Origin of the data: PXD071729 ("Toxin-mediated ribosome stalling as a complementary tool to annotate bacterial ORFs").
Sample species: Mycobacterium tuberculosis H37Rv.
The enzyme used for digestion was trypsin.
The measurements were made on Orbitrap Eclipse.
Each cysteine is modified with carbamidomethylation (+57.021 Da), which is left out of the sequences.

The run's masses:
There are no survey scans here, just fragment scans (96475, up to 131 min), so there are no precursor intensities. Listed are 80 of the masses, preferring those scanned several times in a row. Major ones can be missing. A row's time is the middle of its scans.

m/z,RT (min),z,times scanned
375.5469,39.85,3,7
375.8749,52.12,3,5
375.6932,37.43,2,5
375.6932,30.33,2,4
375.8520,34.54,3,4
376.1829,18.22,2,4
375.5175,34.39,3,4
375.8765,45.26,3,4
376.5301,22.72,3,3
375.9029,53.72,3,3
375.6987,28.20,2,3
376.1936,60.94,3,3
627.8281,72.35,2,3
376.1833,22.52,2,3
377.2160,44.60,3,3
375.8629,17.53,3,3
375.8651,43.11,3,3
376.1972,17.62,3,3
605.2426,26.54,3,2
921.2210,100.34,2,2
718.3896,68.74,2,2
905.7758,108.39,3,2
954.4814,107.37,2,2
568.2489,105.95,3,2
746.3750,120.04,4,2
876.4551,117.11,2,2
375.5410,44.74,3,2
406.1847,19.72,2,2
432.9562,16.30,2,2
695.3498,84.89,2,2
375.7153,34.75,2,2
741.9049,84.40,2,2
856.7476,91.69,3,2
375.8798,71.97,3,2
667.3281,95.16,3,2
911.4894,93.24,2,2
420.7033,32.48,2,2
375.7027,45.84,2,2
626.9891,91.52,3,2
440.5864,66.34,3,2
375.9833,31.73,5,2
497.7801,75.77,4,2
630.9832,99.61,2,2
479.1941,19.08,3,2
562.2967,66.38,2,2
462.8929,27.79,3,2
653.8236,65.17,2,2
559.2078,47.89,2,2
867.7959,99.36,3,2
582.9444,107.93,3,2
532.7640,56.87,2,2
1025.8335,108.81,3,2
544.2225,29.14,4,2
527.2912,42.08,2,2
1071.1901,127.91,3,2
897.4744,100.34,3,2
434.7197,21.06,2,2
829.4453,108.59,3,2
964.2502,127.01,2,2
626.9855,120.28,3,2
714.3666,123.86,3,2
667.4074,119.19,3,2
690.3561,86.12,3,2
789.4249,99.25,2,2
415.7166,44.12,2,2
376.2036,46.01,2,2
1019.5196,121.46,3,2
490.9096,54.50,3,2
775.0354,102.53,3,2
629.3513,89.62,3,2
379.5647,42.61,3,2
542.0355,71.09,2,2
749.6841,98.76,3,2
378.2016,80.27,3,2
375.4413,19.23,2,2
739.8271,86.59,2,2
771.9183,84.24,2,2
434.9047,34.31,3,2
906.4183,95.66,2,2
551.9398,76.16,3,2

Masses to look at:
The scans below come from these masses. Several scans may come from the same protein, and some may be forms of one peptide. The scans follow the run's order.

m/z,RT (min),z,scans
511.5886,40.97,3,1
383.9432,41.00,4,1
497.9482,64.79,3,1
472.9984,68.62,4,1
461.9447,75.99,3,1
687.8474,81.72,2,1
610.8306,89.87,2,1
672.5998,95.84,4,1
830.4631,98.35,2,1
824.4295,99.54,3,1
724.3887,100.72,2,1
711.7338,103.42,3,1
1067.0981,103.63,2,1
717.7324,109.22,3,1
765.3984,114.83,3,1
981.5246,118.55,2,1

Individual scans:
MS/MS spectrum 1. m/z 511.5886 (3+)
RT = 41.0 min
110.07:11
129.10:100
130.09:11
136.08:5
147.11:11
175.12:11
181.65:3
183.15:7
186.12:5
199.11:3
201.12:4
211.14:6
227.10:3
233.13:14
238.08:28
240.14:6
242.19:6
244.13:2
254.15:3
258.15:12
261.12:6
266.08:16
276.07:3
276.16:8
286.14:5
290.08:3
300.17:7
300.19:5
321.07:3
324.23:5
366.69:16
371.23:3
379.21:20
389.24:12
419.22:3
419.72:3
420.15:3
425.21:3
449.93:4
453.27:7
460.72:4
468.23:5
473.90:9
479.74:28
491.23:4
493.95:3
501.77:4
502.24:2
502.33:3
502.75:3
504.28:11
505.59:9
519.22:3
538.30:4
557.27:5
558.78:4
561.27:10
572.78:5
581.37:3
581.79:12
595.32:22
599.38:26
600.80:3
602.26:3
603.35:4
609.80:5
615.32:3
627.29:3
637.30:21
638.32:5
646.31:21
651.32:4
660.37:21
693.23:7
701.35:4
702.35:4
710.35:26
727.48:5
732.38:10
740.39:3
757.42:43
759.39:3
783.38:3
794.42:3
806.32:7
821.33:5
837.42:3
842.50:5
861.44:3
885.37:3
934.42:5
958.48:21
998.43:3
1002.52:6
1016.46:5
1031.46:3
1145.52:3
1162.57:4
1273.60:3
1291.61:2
Explained peaks:
ion	m/z
y1 +R	175.12
y3 +SY	425.21
y4 +L	538.30
y5 +G	595.32
y6 +H	732.38
y6++	366.69
y8 +PE	958.48
y8++	479.74
y9++ +Y	561.27
y10++ +P	609.80
b5-H2O	557.27
b7-H2O	783.38
b8-H2O++	460.72
precursor-H2O+++	505.59
GLS-H2O internal	240.14
GLS internal	258.15
imm(H)	110.07
imm(Y)	136.08
Rank 1: EGKPYPEHGLSYR (prob. 98%)
From: Type II toxin-antitoxin system VapB family antitoxin (Rv2375, O05823)
Likely co-fragmented peptide: LKECCDKPLLEK (3+), giving y1 147.11, b2 242.19, y2 276.16, b3 371.23, y3 389.24, y4 502.33, y5 599.38, y6 727.48, b6 806.32, y7 842.50, b7 934.42, y10 1291.61

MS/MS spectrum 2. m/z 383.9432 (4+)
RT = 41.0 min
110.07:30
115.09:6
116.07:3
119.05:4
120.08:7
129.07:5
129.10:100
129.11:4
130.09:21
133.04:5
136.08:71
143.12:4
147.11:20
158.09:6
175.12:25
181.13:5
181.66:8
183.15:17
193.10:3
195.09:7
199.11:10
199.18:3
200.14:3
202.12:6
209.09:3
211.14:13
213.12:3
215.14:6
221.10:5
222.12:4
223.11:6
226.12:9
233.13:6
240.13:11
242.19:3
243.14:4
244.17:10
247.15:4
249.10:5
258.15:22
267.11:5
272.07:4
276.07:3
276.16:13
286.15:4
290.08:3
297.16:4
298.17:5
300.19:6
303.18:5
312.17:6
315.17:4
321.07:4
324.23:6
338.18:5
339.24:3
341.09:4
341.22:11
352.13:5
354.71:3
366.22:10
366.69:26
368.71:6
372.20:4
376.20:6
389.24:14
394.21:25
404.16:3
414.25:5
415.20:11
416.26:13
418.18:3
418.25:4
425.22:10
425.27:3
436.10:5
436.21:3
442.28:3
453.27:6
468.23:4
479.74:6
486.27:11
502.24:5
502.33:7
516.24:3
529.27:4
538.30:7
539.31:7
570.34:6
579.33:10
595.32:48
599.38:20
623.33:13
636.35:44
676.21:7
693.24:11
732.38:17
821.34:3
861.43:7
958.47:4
The same neutral mass as scan 1, at another charge and at about the same time. The peaks in common include that scan's y1, y3, y4, y5, y6, y6++, y8 and y8++.
Explained peaks:
ion	m/z
y1 +R	175.12
y2 +Y	338.18
y3 +S	425.22
y4 +L	538.30
y5 +G	595.32
y5++	298.17
y6 +H	732.38
y6++	366.69
y7 +E	861.43
y8 +P	958.47
y8++	479.74
b3 +EGK	315.17
y1-NH3	158.09
b3-H2O	297.16
b4-H2O	394.21
GLS-H2O internal	240.13
GLS internal	258.15
KPYP internal	486.27
imm(H)	110.07
imm(R)	129.11
imm(Y)	136.08
Rank 1: EGKPYPEHGLSYR (prob. 98%)
From: Type II toxin-antitoxin system VapB family antitoxin (Rv2375, O05823)

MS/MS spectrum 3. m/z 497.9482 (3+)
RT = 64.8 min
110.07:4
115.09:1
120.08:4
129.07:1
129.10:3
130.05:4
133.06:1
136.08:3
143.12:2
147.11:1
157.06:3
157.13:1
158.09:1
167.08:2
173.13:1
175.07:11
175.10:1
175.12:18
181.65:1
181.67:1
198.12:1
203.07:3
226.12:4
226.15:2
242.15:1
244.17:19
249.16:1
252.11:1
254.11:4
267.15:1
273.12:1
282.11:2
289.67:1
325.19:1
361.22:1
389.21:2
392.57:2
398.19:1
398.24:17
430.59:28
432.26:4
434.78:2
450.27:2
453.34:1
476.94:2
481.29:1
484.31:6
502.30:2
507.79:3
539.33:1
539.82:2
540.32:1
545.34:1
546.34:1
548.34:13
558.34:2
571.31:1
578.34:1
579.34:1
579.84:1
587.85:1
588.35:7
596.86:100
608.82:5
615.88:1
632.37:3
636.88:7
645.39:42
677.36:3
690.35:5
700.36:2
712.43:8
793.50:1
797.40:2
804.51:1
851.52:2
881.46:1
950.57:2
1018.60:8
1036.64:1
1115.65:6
Explained peaks:
ion	m/z
y1 +R	175.12
y3 +VD	389.21
y4 +I	502.30
y6 +PL	712.43
y8++ +VR	484.31
y9++ +Q	548.34
y10++ +P	596.86
y10+++	398.24
y11++ +P	645.39
y11+++	430.59
b2 +DS	203.07
y1-NH3	158.09
y2-NH3	273.12
y7-NH3	851.52
y8-NH3	950.57
y9-H2O++	539.33
y9-NH3++	539.82
y10-H2O++	587.85
y10-NH3++	588.35
y11-NH3++	636.88
b3-H2O	282.11
a2	175.07
PQ-CO internal	198.12
PQ internal	226.12
PQV internal	325.19
PPQVR internal	578.34
Rank 1: DSPPQVRPLIVDR (prob. 99%)
From: Thymidine phosphorylase (deoA, P9WFS1)
Likely co-fragmented peptide: LTGKDTELSLASVR (3+), giving y3 361.22, y4 432.26, y5 545.34, y6 632.37

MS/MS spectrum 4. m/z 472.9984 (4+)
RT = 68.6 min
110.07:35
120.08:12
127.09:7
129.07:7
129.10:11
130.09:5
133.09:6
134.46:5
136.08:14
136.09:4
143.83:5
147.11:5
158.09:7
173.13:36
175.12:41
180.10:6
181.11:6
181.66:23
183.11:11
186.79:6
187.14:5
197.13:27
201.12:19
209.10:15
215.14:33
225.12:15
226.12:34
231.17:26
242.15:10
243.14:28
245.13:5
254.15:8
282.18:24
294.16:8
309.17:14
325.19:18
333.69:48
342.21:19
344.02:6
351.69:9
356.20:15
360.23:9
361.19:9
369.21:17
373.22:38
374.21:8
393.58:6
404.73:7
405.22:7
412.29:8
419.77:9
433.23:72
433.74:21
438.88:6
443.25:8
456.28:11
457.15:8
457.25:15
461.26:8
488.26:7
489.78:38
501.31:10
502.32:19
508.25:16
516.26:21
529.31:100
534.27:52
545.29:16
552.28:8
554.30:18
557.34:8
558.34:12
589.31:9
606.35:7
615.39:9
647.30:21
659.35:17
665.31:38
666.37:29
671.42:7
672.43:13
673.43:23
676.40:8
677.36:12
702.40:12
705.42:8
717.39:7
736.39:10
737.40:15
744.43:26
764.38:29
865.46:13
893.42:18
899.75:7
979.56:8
Explained peaks:
ion	m/z
y1 +R	175.12
y3 +PT	373.22
y5 +GV	529.31
y6 +H	666.37
y6++	333.69
y7 +A	737.40
y7++	369.21
y8++ +A	404.73
y9 +G	865.46
y9++	433.23
y10++ +L	489.78
y11++ +E	554.30
b4++	226.12
b5 +T	552.28
y1-NH3	158.09
y3-NH3	356.20
y11-H2O++	545.29
b2-H2O	225.12
b5-H2O	534.27
b6-H2O	665.31
b7-H2O	764.38
b8-H2O	893.42
a2	215.14
GA internal	129.07
AH-CO internal	181.11
VP internal	197.13
AH internal	209.10
LGA internal	242.15
GVP internal	254.15
HGV internal	294.16
imm(H)	110.07
Rank 1: ELAHTMVELGAAHGVPTR (prob. 99%)
From: Thymidine phosphorylase (deoA, P9WFS1)

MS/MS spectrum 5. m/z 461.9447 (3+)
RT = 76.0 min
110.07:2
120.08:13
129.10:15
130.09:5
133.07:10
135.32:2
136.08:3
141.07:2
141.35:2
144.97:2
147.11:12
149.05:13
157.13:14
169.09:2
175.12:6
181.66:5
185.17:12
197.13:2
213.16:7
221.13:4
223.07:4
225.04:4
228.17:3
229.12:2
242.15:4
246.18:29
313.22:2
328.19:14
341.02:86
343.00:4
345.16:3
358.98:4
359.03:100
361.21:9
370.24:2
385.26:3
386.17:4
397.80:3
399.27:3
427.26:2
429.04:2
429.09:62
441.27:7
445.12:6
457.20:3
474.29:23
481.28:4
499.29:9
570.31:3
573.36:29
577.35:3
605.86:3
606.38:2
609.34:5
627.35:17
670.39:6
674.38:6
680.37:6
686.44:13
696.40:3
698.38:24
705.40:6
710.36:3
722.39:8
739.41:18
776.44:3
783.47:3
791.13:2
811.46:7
Explained peaks:
ion	m/z
y1 +K	147.11
y2 +V	246.18
y3 +D	361.21
y4 +L	474.29
y5 +V	573.36
y6 +L	686.44
b3 +KLA	313.22
b5 +EG	499.29
b7 +AG	627.35
b8 +A	698.38
b9 +L	811.46
y1-H2O	129.10
y1-NH3	130.09
y2-H2O	228.17
y7-H2O++	370.24
b5-H2O	481.28
b7-H2O	609.34
b8-H2O	680.37
a8	670.39
a9	783.47
GAL internal	242.15
VLD internal	328.19
VLDV internal	427.26
LVLD internal	441.27
Rank 1: KLAEGAGALVLDVK (prob. 99%)
From: Thymidine phosphorylase (deoA, P9WFS1)

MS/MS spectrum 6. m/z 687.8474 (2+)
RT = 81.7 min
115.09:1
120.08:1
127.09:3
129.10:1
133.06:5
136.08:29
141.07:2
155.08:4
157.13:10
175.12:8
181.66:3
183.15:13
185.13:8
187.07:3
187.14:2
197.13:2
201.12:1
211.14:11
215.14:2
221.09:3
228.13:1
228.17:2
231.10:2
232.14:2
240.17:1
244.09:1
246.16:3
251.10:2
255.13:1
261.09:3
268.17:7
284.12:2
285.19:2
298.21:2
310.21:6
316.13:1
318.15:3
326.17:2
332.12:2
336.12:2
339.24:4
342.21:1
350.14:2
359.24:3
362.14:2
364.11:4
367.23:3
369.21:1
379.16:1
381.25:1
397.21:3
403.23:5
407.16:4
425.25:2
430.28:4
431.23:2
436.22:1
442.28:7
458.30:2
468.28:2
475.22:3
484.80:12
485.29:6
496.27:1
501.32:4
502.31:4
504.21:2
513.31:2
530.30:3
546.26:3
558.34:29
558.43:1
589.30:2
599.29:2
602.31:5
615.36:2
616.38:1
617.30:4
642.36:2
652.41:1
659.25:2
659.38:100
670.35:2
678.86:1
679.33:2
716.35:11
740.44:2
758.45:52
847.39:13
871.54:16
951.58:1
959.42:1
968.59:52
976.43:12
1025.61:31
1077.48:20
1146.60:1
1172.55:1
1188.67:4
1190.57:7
Explained peaks:
ion	m/z
y1 +R	175.12
y2 +G	232.14
y4 +PL	442.28
y5 +C	602.31
y6 +N	716.35
y7 +M	847.39
y8 +E	976.43
y9 +T	1077.48
y10 +L	1190.57
b2 +AL	185.13
b3 +L	298.21
y4-NH3	425.25
y10-H2O	1172.55
b4-H2O	381.25
a2	157.13
precursor-NH3++	679.33
Rank 1: ALLTEMNCPLGR (prob. 99%)
From: Thymidine phosphorylase (deoA, P9WFS1)
Likely co-fragmented peptide: ADYGPLVTGAALAR (2+), giving b2 187.07, y2 246.16, b3 350.14, y3 359.24, b4 407.16, y4 430.28, y5 501.32, b5 504.21, y6 558.34, b6 617.30, y7 659.38, y8 758.45, y9 871.54, y10 968.59, y11 1025.61, y12 1188.67

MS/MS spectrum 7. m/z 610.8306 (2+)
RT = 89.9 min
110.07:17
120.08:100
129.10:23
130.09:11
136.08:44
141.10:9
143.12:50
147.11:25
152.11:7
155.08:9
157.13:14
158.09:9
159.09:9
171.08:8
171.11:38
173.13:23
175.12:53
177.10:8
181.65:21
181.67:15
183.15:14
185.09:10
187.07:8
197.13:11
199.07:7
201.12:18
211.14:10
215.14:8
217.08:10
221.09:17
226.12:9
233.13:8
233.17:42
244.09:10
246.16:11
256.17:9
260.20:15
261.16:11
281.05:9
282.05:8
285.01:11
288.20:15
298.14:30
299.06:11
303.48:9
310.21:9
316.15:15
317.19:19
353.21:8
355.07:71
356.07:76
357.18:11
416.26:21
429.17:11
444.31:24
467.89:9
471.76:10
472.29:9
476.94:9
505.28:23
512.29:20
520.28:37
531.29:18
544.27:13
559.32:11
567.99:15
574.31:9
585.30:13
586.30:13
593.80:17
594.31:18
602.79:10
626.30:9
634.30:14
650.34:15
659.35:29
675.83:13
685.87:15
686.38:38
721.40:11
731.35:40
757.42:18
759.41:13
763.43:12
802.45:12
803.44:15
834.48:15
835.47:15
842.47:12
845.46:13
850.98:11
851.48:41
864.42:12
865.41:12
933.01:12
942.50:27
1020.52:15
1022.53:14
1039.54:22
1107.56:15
Explained peaks:
ion	m/z
y1 +K	147.11
y5	650.34
y6 +I	763.43
y7 +A	834.48
y9 +DA	1020.52
y10 +S	1107.56
b2 +LS	201.12
b3 +D	316.15
y1-H2O	129.10
y1-NH3	130.09
b3-H2O	298.14
a2	173.13
imm(W)	159.09
Rank 1: LSDAAIDW(kyn)VVK (prob. 35%)
From: Thymidine phosphorylase (deoA, P9WFS1), if the peptide is right

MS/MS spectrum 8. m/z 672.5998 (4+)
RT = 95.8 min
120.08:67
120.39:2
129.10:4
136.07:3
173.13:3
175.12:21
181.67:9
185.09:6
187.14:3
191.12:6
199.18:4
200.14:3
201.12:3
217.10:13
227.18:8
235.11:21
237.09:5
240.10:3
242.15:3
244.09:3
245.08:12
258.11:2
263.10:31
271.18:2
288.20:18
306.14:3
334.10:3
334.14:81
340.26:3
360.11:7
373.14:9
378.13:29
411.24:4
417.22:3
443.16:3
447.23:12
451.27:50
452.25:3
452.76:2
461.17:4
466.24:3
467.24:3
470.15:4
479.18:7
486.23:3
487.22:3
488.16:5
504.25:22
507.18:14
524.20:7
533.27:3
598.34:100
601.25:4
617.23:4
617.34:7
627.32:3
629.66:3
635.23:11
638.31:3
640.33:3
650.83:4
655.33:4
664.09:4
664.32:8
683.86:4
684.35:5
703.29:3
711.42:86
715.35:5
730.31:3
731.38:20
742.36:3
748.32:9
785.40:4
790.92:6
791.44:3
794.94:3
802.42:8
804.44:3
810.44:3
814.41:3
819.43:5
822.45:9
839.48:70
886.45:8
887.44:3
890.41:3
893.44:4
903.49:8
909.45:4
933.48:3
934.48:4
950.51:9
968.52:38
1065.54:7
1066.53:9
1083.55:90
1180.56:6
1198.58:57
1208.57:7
Explained peaks:
ion	m/z
y1 +R	175.12
y3 +NQ	417.22
y4 +S	504.25
y5 +L	617.34
y6 +N	731.38
y7 +A	802.42
b5	466.24
b10	909.45
b13++ +KLE	640.33
b14++ +S	683.86
b16++ +IT	790.92
b17++ +G	819.43
y7-NH3	785.40
y8-NH3	886.45
b17-H2O++	810.44
b19-H2O++	934.48
b22-H2O++	1083.55
a3	200.14
TGF internal	306.14
imm(F)	120.08
b14++ 13C	684.35
Rank 1: GLGHTGGTLDKLESITGFTANLSNQR (prob. 90%)
From: Thymidine phosphorylase (deoA, P9WFS1)

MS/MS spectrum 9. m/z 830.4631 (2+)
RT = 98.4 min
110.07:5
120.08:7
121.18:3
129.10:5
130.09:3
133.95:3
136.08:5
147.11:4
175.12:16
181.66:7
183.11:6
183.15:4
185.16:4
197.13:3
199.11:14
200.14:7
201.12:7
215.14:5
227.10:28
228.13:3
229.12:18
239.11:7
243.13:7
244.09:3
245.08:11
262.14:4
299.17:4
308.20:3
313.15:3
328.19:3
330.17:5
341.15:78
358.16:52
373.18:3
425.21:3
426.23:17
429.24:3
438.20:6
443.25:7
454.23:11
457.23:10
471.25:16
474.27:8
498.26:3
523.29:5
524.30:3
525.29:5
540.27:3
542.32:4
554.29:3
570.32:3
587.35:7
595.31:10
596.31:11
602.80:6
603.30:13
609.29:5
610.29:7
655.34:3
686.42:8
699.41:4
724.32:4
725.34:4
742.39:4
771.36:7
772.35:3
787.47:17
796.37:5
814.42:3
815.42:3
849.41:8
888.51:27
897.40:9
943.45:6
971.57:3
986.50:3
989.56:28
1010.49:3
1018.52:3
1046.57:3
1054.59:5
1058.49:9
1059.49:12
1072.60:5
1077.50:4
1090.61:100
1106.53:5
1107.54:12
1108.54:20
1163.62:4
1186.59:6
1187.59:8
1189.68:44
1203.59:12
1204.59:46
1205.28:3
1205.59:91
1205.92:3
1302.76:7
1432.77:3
Explained peaks:
ion	m/z
y1 +R	175.12
y4 +ALD	474.27
y5 +L	587.35
y6 +V	686.42
y7 +T	787.47
y8 +T	888.51
y9 +T	989.56
y10 +T	1090.61
y11 +V	1189.68
y12 +L	1302.76
b2 +LD	229.12
b3 +E	358.16
b4 +L	471.25
b5 +V	570.32
y10-H2O	1072.60
a2	201.12
a3	330.17
a4	443.25
a5	542.32
DELV internal	457.23
Rank 1: LDELVTTTTVLALDR (prob. 99%)
From: Type II toxin-antitoxin system VapB family antitoxin (Rv2375, O05823)

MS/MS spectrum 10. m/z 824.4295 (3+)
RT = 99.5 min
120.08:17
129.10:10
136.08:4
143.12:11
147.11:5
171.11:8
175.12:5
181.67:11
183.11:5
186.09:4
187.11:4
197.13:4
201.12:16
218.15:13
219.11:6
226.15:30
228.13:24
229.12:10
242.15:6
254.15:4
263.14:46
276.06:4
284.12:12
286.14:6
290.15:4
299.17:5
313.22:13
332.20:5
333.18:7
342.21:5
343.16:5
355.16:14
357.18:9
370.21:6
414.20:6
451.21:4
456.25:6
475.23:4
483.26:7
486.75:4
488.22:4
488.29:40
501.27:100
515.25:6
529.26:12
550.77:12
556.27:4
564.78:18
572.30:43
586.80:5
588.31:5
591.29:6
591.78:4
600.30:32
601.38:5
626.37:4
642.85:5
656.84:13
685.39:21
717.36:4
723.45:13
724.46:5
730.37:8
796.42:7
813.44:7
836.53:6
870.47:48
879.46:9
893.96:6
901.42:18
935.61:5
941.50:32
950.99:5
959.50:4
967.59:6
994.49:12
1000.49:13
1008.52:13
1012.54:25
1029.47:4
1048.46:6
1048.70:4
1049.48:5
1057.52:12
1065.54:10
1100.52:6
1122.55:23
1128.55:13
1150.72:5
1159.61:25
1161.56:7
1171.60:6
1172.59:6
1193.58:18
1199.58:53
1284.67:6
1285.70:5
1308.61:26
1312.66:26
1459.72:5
Explained peaks:
ion	m/z
y1 +K	147.11
y2 +A	218.15
y3 +D	333.18
y5 +PA	501.27
y6 +A	572.30
y7 +L	685.39
y8 +Q	813.44
y9 +G	870.47
y10 +A	941.50
y11 +A	1012.54
y12 +F	1159.61
b5	626.37
b7 +CD	901.42
b7++	451.21
b8 +V	1000.49
b9 +G	1057.52
b9++	529.26
b10 +A	1128.55
b10++	564.78
b11 +A	1199.58
b11++	600.30
b12 +I	1312.66
b12++	656.84
b13 +F	1459.72
b13++	730.37
y1-H2O	129.10
y2-NH3	201.12
y5-H2O	483.26
y8-NH3	796.42
b2-NH3++	120.08
b11-H2O++	591.29
b11-NH3++	591.78
a12	1284.67
GQ internal	186.09
FA internal	219.11
VGA internal	228.13
QL internal	242.15
CD internal	276.06
PAD internal	284.12
FAA internal	290.15
GQL internal	299.17
AIF internal	332.20
DVGA internal	343.16
APAD internal	355.16
AGQL internal	370.21
LCDV internal	488.22
Rank 1: VREQLCDVGAAIFAAGQLAPADAK (prob. 99%)
From: Thymidine phosphorylase (deoA, P9WFS1)

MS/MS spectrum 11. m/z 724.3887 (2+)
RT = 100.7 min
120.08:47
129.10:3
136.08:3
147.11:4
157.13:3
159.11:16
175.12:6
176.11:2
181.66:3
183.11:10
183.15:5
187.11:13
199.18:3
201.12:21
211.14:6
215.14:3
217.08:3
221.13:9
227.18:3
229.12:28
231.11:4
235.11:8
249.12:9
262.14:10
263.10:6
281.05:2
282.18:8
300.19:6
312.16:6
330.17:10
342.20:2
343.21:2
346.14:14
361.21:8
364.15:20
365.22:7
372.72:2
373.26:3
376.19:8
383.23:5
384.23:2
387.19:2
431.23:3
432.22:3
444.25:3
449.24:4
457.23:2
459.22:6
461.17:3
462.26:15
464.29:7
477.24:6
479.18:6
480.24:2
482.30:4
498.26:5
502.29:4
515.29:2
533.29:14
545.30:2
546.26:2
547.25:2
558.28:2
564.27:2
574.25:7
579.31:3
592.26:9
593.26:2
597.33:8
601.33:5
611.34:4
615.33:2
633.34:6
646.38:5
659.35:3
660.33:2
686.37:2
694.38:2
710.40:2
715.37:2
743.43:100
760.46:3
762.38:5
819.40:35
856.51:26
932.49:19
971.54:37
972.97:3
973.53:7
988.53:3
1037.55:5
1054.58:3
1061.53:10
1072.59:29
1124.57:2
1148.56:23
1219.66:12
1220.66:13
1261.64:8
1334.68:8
Explained peaks:
ion	m/z
y1 +K	147.11
y2 +D	262.14
y3 +V	361.21
y4 +T	462.26
y5 +A	533.29
y6 +L	646.38
y7 +P	743.43
y8 +L	856.51
y9 +D	971.54
y10 +T	1072.59
y11 +F	1219.66
y12 +D	1334.68
b2 +LD	229.12
b3 +F	376.19
b4 +T	477.24
b5 +D	592.26
y1-H2O	129.10
y4-H2O	444.25
y5-H2O	515.29
y10-H2O	1054.58
y11-H2O++	601.33
b4-H2O	459.22
b5-H2O	574.25
a2	201.12
a4	449.24
a5	564.27
LP-CO internal	183.15
LP internal	211.14
TD internal	217.08
FT-CO internal	221.13
FT-H2O internal	231.11
DF-CO internal	235.11
FT internal	249.12
DF internal	263.10
PLA internal	282.18
TDL-H2O internal	312.16
TDL internal	330.17
DFT-H2O internal	346.14
DFT internal	364.15
PLAT internal	383.23
ATVD internal	387.19
DFTD internal	479.18
PLATV internal	482.30
PLATVD internal	597.33
imm(F)	120.08
y11 13C	1220.66
Rank 1: LDFTDLPLATVDK (prob. 99%)
From: Thymidine phosphorylase (deoA, P9WFS1)
Likely co-fragmented peptide: SVLSELGEMEVVR (2+), giving y1 175.12, b2 187.11, b3 300.19, y3 373.26, y5 633.34, b7 686.37, y6 762.38, y7 819.40, y8 932.49, y9 1061.53, y10 1148.56, y11 1261.64

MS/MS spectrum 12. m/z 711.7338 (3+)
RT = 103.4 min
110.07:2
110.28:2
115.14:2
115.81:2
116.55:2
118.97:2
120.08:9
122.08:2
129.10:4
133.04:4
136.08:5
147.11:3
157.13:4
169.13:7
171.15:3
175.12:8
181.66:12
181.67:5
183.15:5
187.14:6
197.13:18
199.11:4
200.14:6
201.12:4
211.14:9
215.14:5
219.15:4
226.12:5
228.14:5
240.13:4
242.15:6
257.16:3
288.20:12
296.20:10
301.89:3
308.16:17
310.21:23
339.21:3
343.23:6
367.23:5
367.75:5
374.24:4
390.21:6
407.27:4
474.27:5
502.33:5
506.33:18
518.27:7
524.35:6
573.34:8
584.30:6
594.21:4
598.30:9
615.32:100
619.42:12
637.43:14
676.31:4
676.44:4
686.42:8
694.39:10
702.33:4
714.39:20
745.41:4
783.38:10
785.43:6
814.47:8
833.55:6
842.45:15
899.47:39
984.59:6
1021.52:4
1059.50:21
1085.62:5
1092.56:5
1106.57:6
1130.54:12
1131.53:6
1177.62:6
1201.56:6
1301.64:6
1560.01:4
Explained peaks:
ion	m/z
y1 +R	175.12
y4 +ASG	390.21
y5 +Q	518.27
y6 +P	615.32
y6++	308.16
y7 +V	714.39
y8 +A	785.43
y9 +G	842.45
y10 +G	899.47
y11 +C	1059.50
y12 +A	1130.54
y13 +A	1201.56
b2 +IT	215.14
b6	637.43
b8 +PV	833.55
y6-NH3	598.30
b2-H2O	197.13
b3-H2O	310.21
b4-H2O	407.27
b6-H2O	619.42
a2	187.14
LP-CO internal	183.15
LP internal	211.14
PQ internal	226.12
GAV internal	228.14
VAA internal	242.15
VPV internal	296.20
PVVA internal	367.23
PLVPV internal	506.33
imm(C(cam))	133.04
Rank 1: ITLPLVPVVAACGGAVPQASGR (prob. 98%)
From: Thymidine phosphorylase (deoA, P9WFS1)
Likely co-fragmented peptide: AM(ox)CGLCANGVTGLQLVADLR (3+), giving y2 288.20, y4 474.27, y5 573.34, y6 686.42, y7 814.47, y9 984.59

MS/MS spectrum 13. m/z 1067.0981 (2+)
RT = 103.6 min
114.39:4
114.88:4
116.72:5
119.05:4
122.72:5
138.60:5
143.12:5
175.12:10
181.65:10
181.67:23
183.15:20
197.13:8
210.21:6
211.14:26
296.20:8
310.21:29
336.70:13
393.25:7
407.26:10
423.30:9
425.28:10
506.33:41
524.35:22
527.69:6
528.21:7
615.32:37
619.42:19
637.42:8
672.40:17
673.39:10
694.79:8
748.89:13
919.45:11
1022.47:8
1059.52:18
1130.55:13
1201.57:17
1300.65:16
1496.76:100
The same neutral mass as scan 12, at another charge and at about the same time. Shared peaks include that scan's y1, y6, y12 and y13.
Explained peaks:
ion	m/z
y1 +R	175.12
y6	615.32
y12	1130.55
y13 +A	1201.57
y14 +V	1300.65
y16 +PV	1496.76
y16++	748.89
b4	425.28
b2-H2O	197.13
b3-H2O	310.21
b4-H2O	407.26
b6-H2O	619.42
LP-CO internal	183.15
LP internal	211.14
VPV internal	296.20
LPLV internal	423.30
PLVPV internal	506.33
Rank 1: ITLPLVPVVAACGGAVPQASGR (prob. 90%)
From: Thymidine phosphorylase (deoA, P9WFS1)

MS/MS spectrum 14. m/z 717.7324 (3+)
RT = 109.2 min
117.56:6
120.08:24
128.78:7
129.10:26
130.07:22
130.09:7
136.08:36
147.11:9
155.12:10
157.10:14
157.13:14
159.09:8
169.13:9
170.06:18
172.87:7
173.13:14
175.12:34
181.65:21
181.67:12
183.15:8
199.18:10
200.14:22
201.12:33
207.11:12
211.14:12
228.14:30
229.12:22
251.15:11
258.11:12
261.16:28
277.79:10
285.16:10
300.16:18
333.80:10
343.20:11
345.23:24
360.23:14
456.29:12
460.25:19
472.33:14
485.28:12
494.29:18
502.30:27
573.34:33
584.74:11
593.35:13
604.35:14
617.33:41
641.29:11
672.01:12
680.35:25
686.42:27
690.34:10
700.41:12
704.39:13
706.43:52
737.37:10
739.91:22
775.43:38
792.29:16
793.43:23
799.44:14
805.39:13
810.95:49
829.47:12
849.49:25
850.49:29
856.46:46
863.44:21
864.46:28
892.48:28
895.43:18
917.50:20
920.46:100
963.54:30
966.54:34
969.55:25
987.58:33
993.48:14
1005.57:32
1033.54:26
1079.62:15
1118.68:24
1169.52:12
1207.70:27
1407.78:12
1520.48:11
Explained peaks:
ion	m/z
y1 +K	147.11
y3 +GG	261.16
y4 +V	360.23
y6 +AA	502.30
y7 +D	617.33
y9 +M(ox)V	863.44
y10 +G	920.46
y11 +L	1033.54
b2 +GV	157.10
b5 +SIV	456.29
b6 +H	593.35
b7 +L	706.43
b10 +PTT	1005.57
b11 +L	1118.68
y1-NH3	130.09
y4-NH3	343.20
y6-NH3	485.28
y7-H2O++	300.16
y9-CH4SO	799.44
y10-CH4SO	856.46
y11-CH4SO	969.55
b10-H2O	987.58
b10-H2O++	494.29
a2	129.10
AVG internal	228.14
AVGG internal	285.16
Rank 1: GVSIVHLPTTLLGM(ox)VDAAVGGK (prob. 99%)
From: 3-dehydroquinate synthase (aroB, P9WPX9)

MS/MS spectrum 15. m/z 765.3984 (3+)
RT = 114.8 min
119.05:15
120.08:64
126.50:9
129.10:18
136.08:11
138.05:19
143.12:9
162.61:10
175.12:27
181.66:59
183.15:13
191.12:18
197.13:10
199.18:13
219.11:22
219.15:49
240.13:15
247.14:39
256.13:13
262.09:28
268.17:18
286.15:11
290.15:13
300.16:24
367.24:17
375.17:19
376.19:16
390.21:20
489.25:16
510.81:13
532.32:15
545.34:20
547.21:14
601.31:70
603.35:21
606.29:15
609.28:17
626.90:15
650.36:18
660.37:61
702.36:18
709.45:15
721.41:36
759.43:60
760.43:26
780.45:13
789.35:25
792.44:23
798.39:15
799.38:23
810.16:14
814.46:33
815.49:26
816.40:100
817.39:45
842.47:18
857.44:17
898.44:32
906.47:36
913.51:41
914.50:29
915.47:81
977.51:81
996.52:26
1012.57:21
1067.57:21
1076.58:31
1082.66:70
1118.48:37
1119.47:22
Explained peaks:
ion	m/z
y1 +R	175.12
y5	650.36
y6 +A	721.41
y7 +A	792.44
y9 +GF	996.52
y10 +A	1067.57
b3 +DAL	300.16
imm(F)	120.08
Rank 1: DALVSLGGGAATDVAGFAAATW(kyn)LR (prob. 35%)
From: 3-dehydroquinate synthase (aroB, P9WPX9), if the peptide is right

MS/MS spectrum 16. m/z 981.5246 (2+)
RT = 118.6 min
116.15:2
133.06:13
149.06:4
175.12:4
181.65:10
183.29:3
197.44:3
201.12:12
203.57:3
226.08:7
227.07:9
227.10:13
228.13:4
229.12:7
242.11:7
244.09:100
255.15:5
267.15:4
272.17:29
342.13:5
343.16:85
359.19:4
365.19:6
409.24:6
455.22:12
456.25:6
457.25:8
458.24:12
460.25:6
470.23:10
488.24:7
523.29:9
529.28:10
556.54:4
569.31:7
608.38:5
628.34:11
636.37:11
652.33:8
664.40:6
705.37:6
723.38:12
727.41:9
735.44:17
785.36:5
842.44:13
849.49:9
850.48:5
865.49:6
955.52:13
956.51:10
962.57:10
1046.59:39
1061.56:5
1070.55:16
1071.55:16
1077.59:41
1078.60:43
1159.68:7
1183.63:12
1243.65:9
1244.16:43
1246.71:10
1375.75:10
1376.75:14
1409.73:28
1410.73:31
Explained peaks:
ion	m/z
y3 +MSK	365.19
y6 +SSI	652.33
y7 +A	723.38
y10 +PLI	1046.59
y11 +L	1159.68
y12 +S	1246.71
y13 +E	1375.75
b2 +DI	229.12
b5 +TGT	488.24
y7-H2O	705.37
b5-H2O	470.23
b8-H2O	785.36
a2	201.12
y13 13C	1376.75
Rank 1: DITGTVESLPLIASSIMSK (prob. 99%)
From: Thymidine phosphorylase (deoA, P9WFS1)

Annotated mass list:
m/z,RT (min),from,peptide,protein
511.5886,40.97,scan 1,EGKPYPEHGLSYR,Type II toxin-antitoxin system VapB family antitoxin (O05823)
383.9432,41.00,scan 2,EGKPYPEHGLSYR,Type II toxin-antitoxin system VapB family antitoxin (O05823)
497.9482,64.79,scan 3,DSPPQVRPLIVDR,deoA
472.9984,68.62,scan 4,ELAHTMVELGAAHGVPTR,deoA
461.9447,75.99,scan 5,KLAEGAGALVLDVK,deoA
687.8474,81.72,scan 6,ALLTEMNCPLGR,deoA
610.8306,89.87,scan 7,LSDAAIDW(kyn)VVK (only a guess),"deoA, if the peptide is right"
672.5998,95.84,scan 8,GLGHTGGTLDKLESITGFTANLSNQR,deoA
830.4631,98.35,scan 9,LDELVTTTTVLALDR,Type II toxin-antitoxin system VapB family antitoxin (O05823)
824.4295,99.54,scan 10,VREQLCDVGAAIFAAGQLAPADAK,deoA
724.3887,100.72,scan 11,LDFTDLPLATVDK,deoA
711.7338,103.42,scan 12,ITLPLVPVVAACGGAVPQASGR,deoA
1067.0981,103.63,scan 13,ITLPLVPVVAACGGAVPQASGR,deoA
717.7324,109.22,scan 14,GVSIVHLPTTLLGM(ox)VDAAVGGK,aroB
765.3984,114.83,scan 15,DALVSLGGGAATDVAGFAAATW(kyn)LR (only a guess),"aroB, if the peptide is right"
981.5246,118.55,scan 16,DITGTVESLPLIASSIMSK,deoA

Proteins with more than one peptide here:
- Scans 1, 2 and 9: 2 peptides of Type II toxin-antitoxin system VapB family antitoxin (Rv2375, O05823). These scans cover residues 8-20 and 32-46 of its 105 residues.
- Scans 3, 4, 5, 6, 8, 10, 11, 12, 13 and 16: 9 peptides of Thymidine phosphorylase (deoA, P9WFS1). These scans cover residues 74-86, 96-167, 173-205, 220-249 and 413-425 of its 427 residues. Scan 7 may belong here too.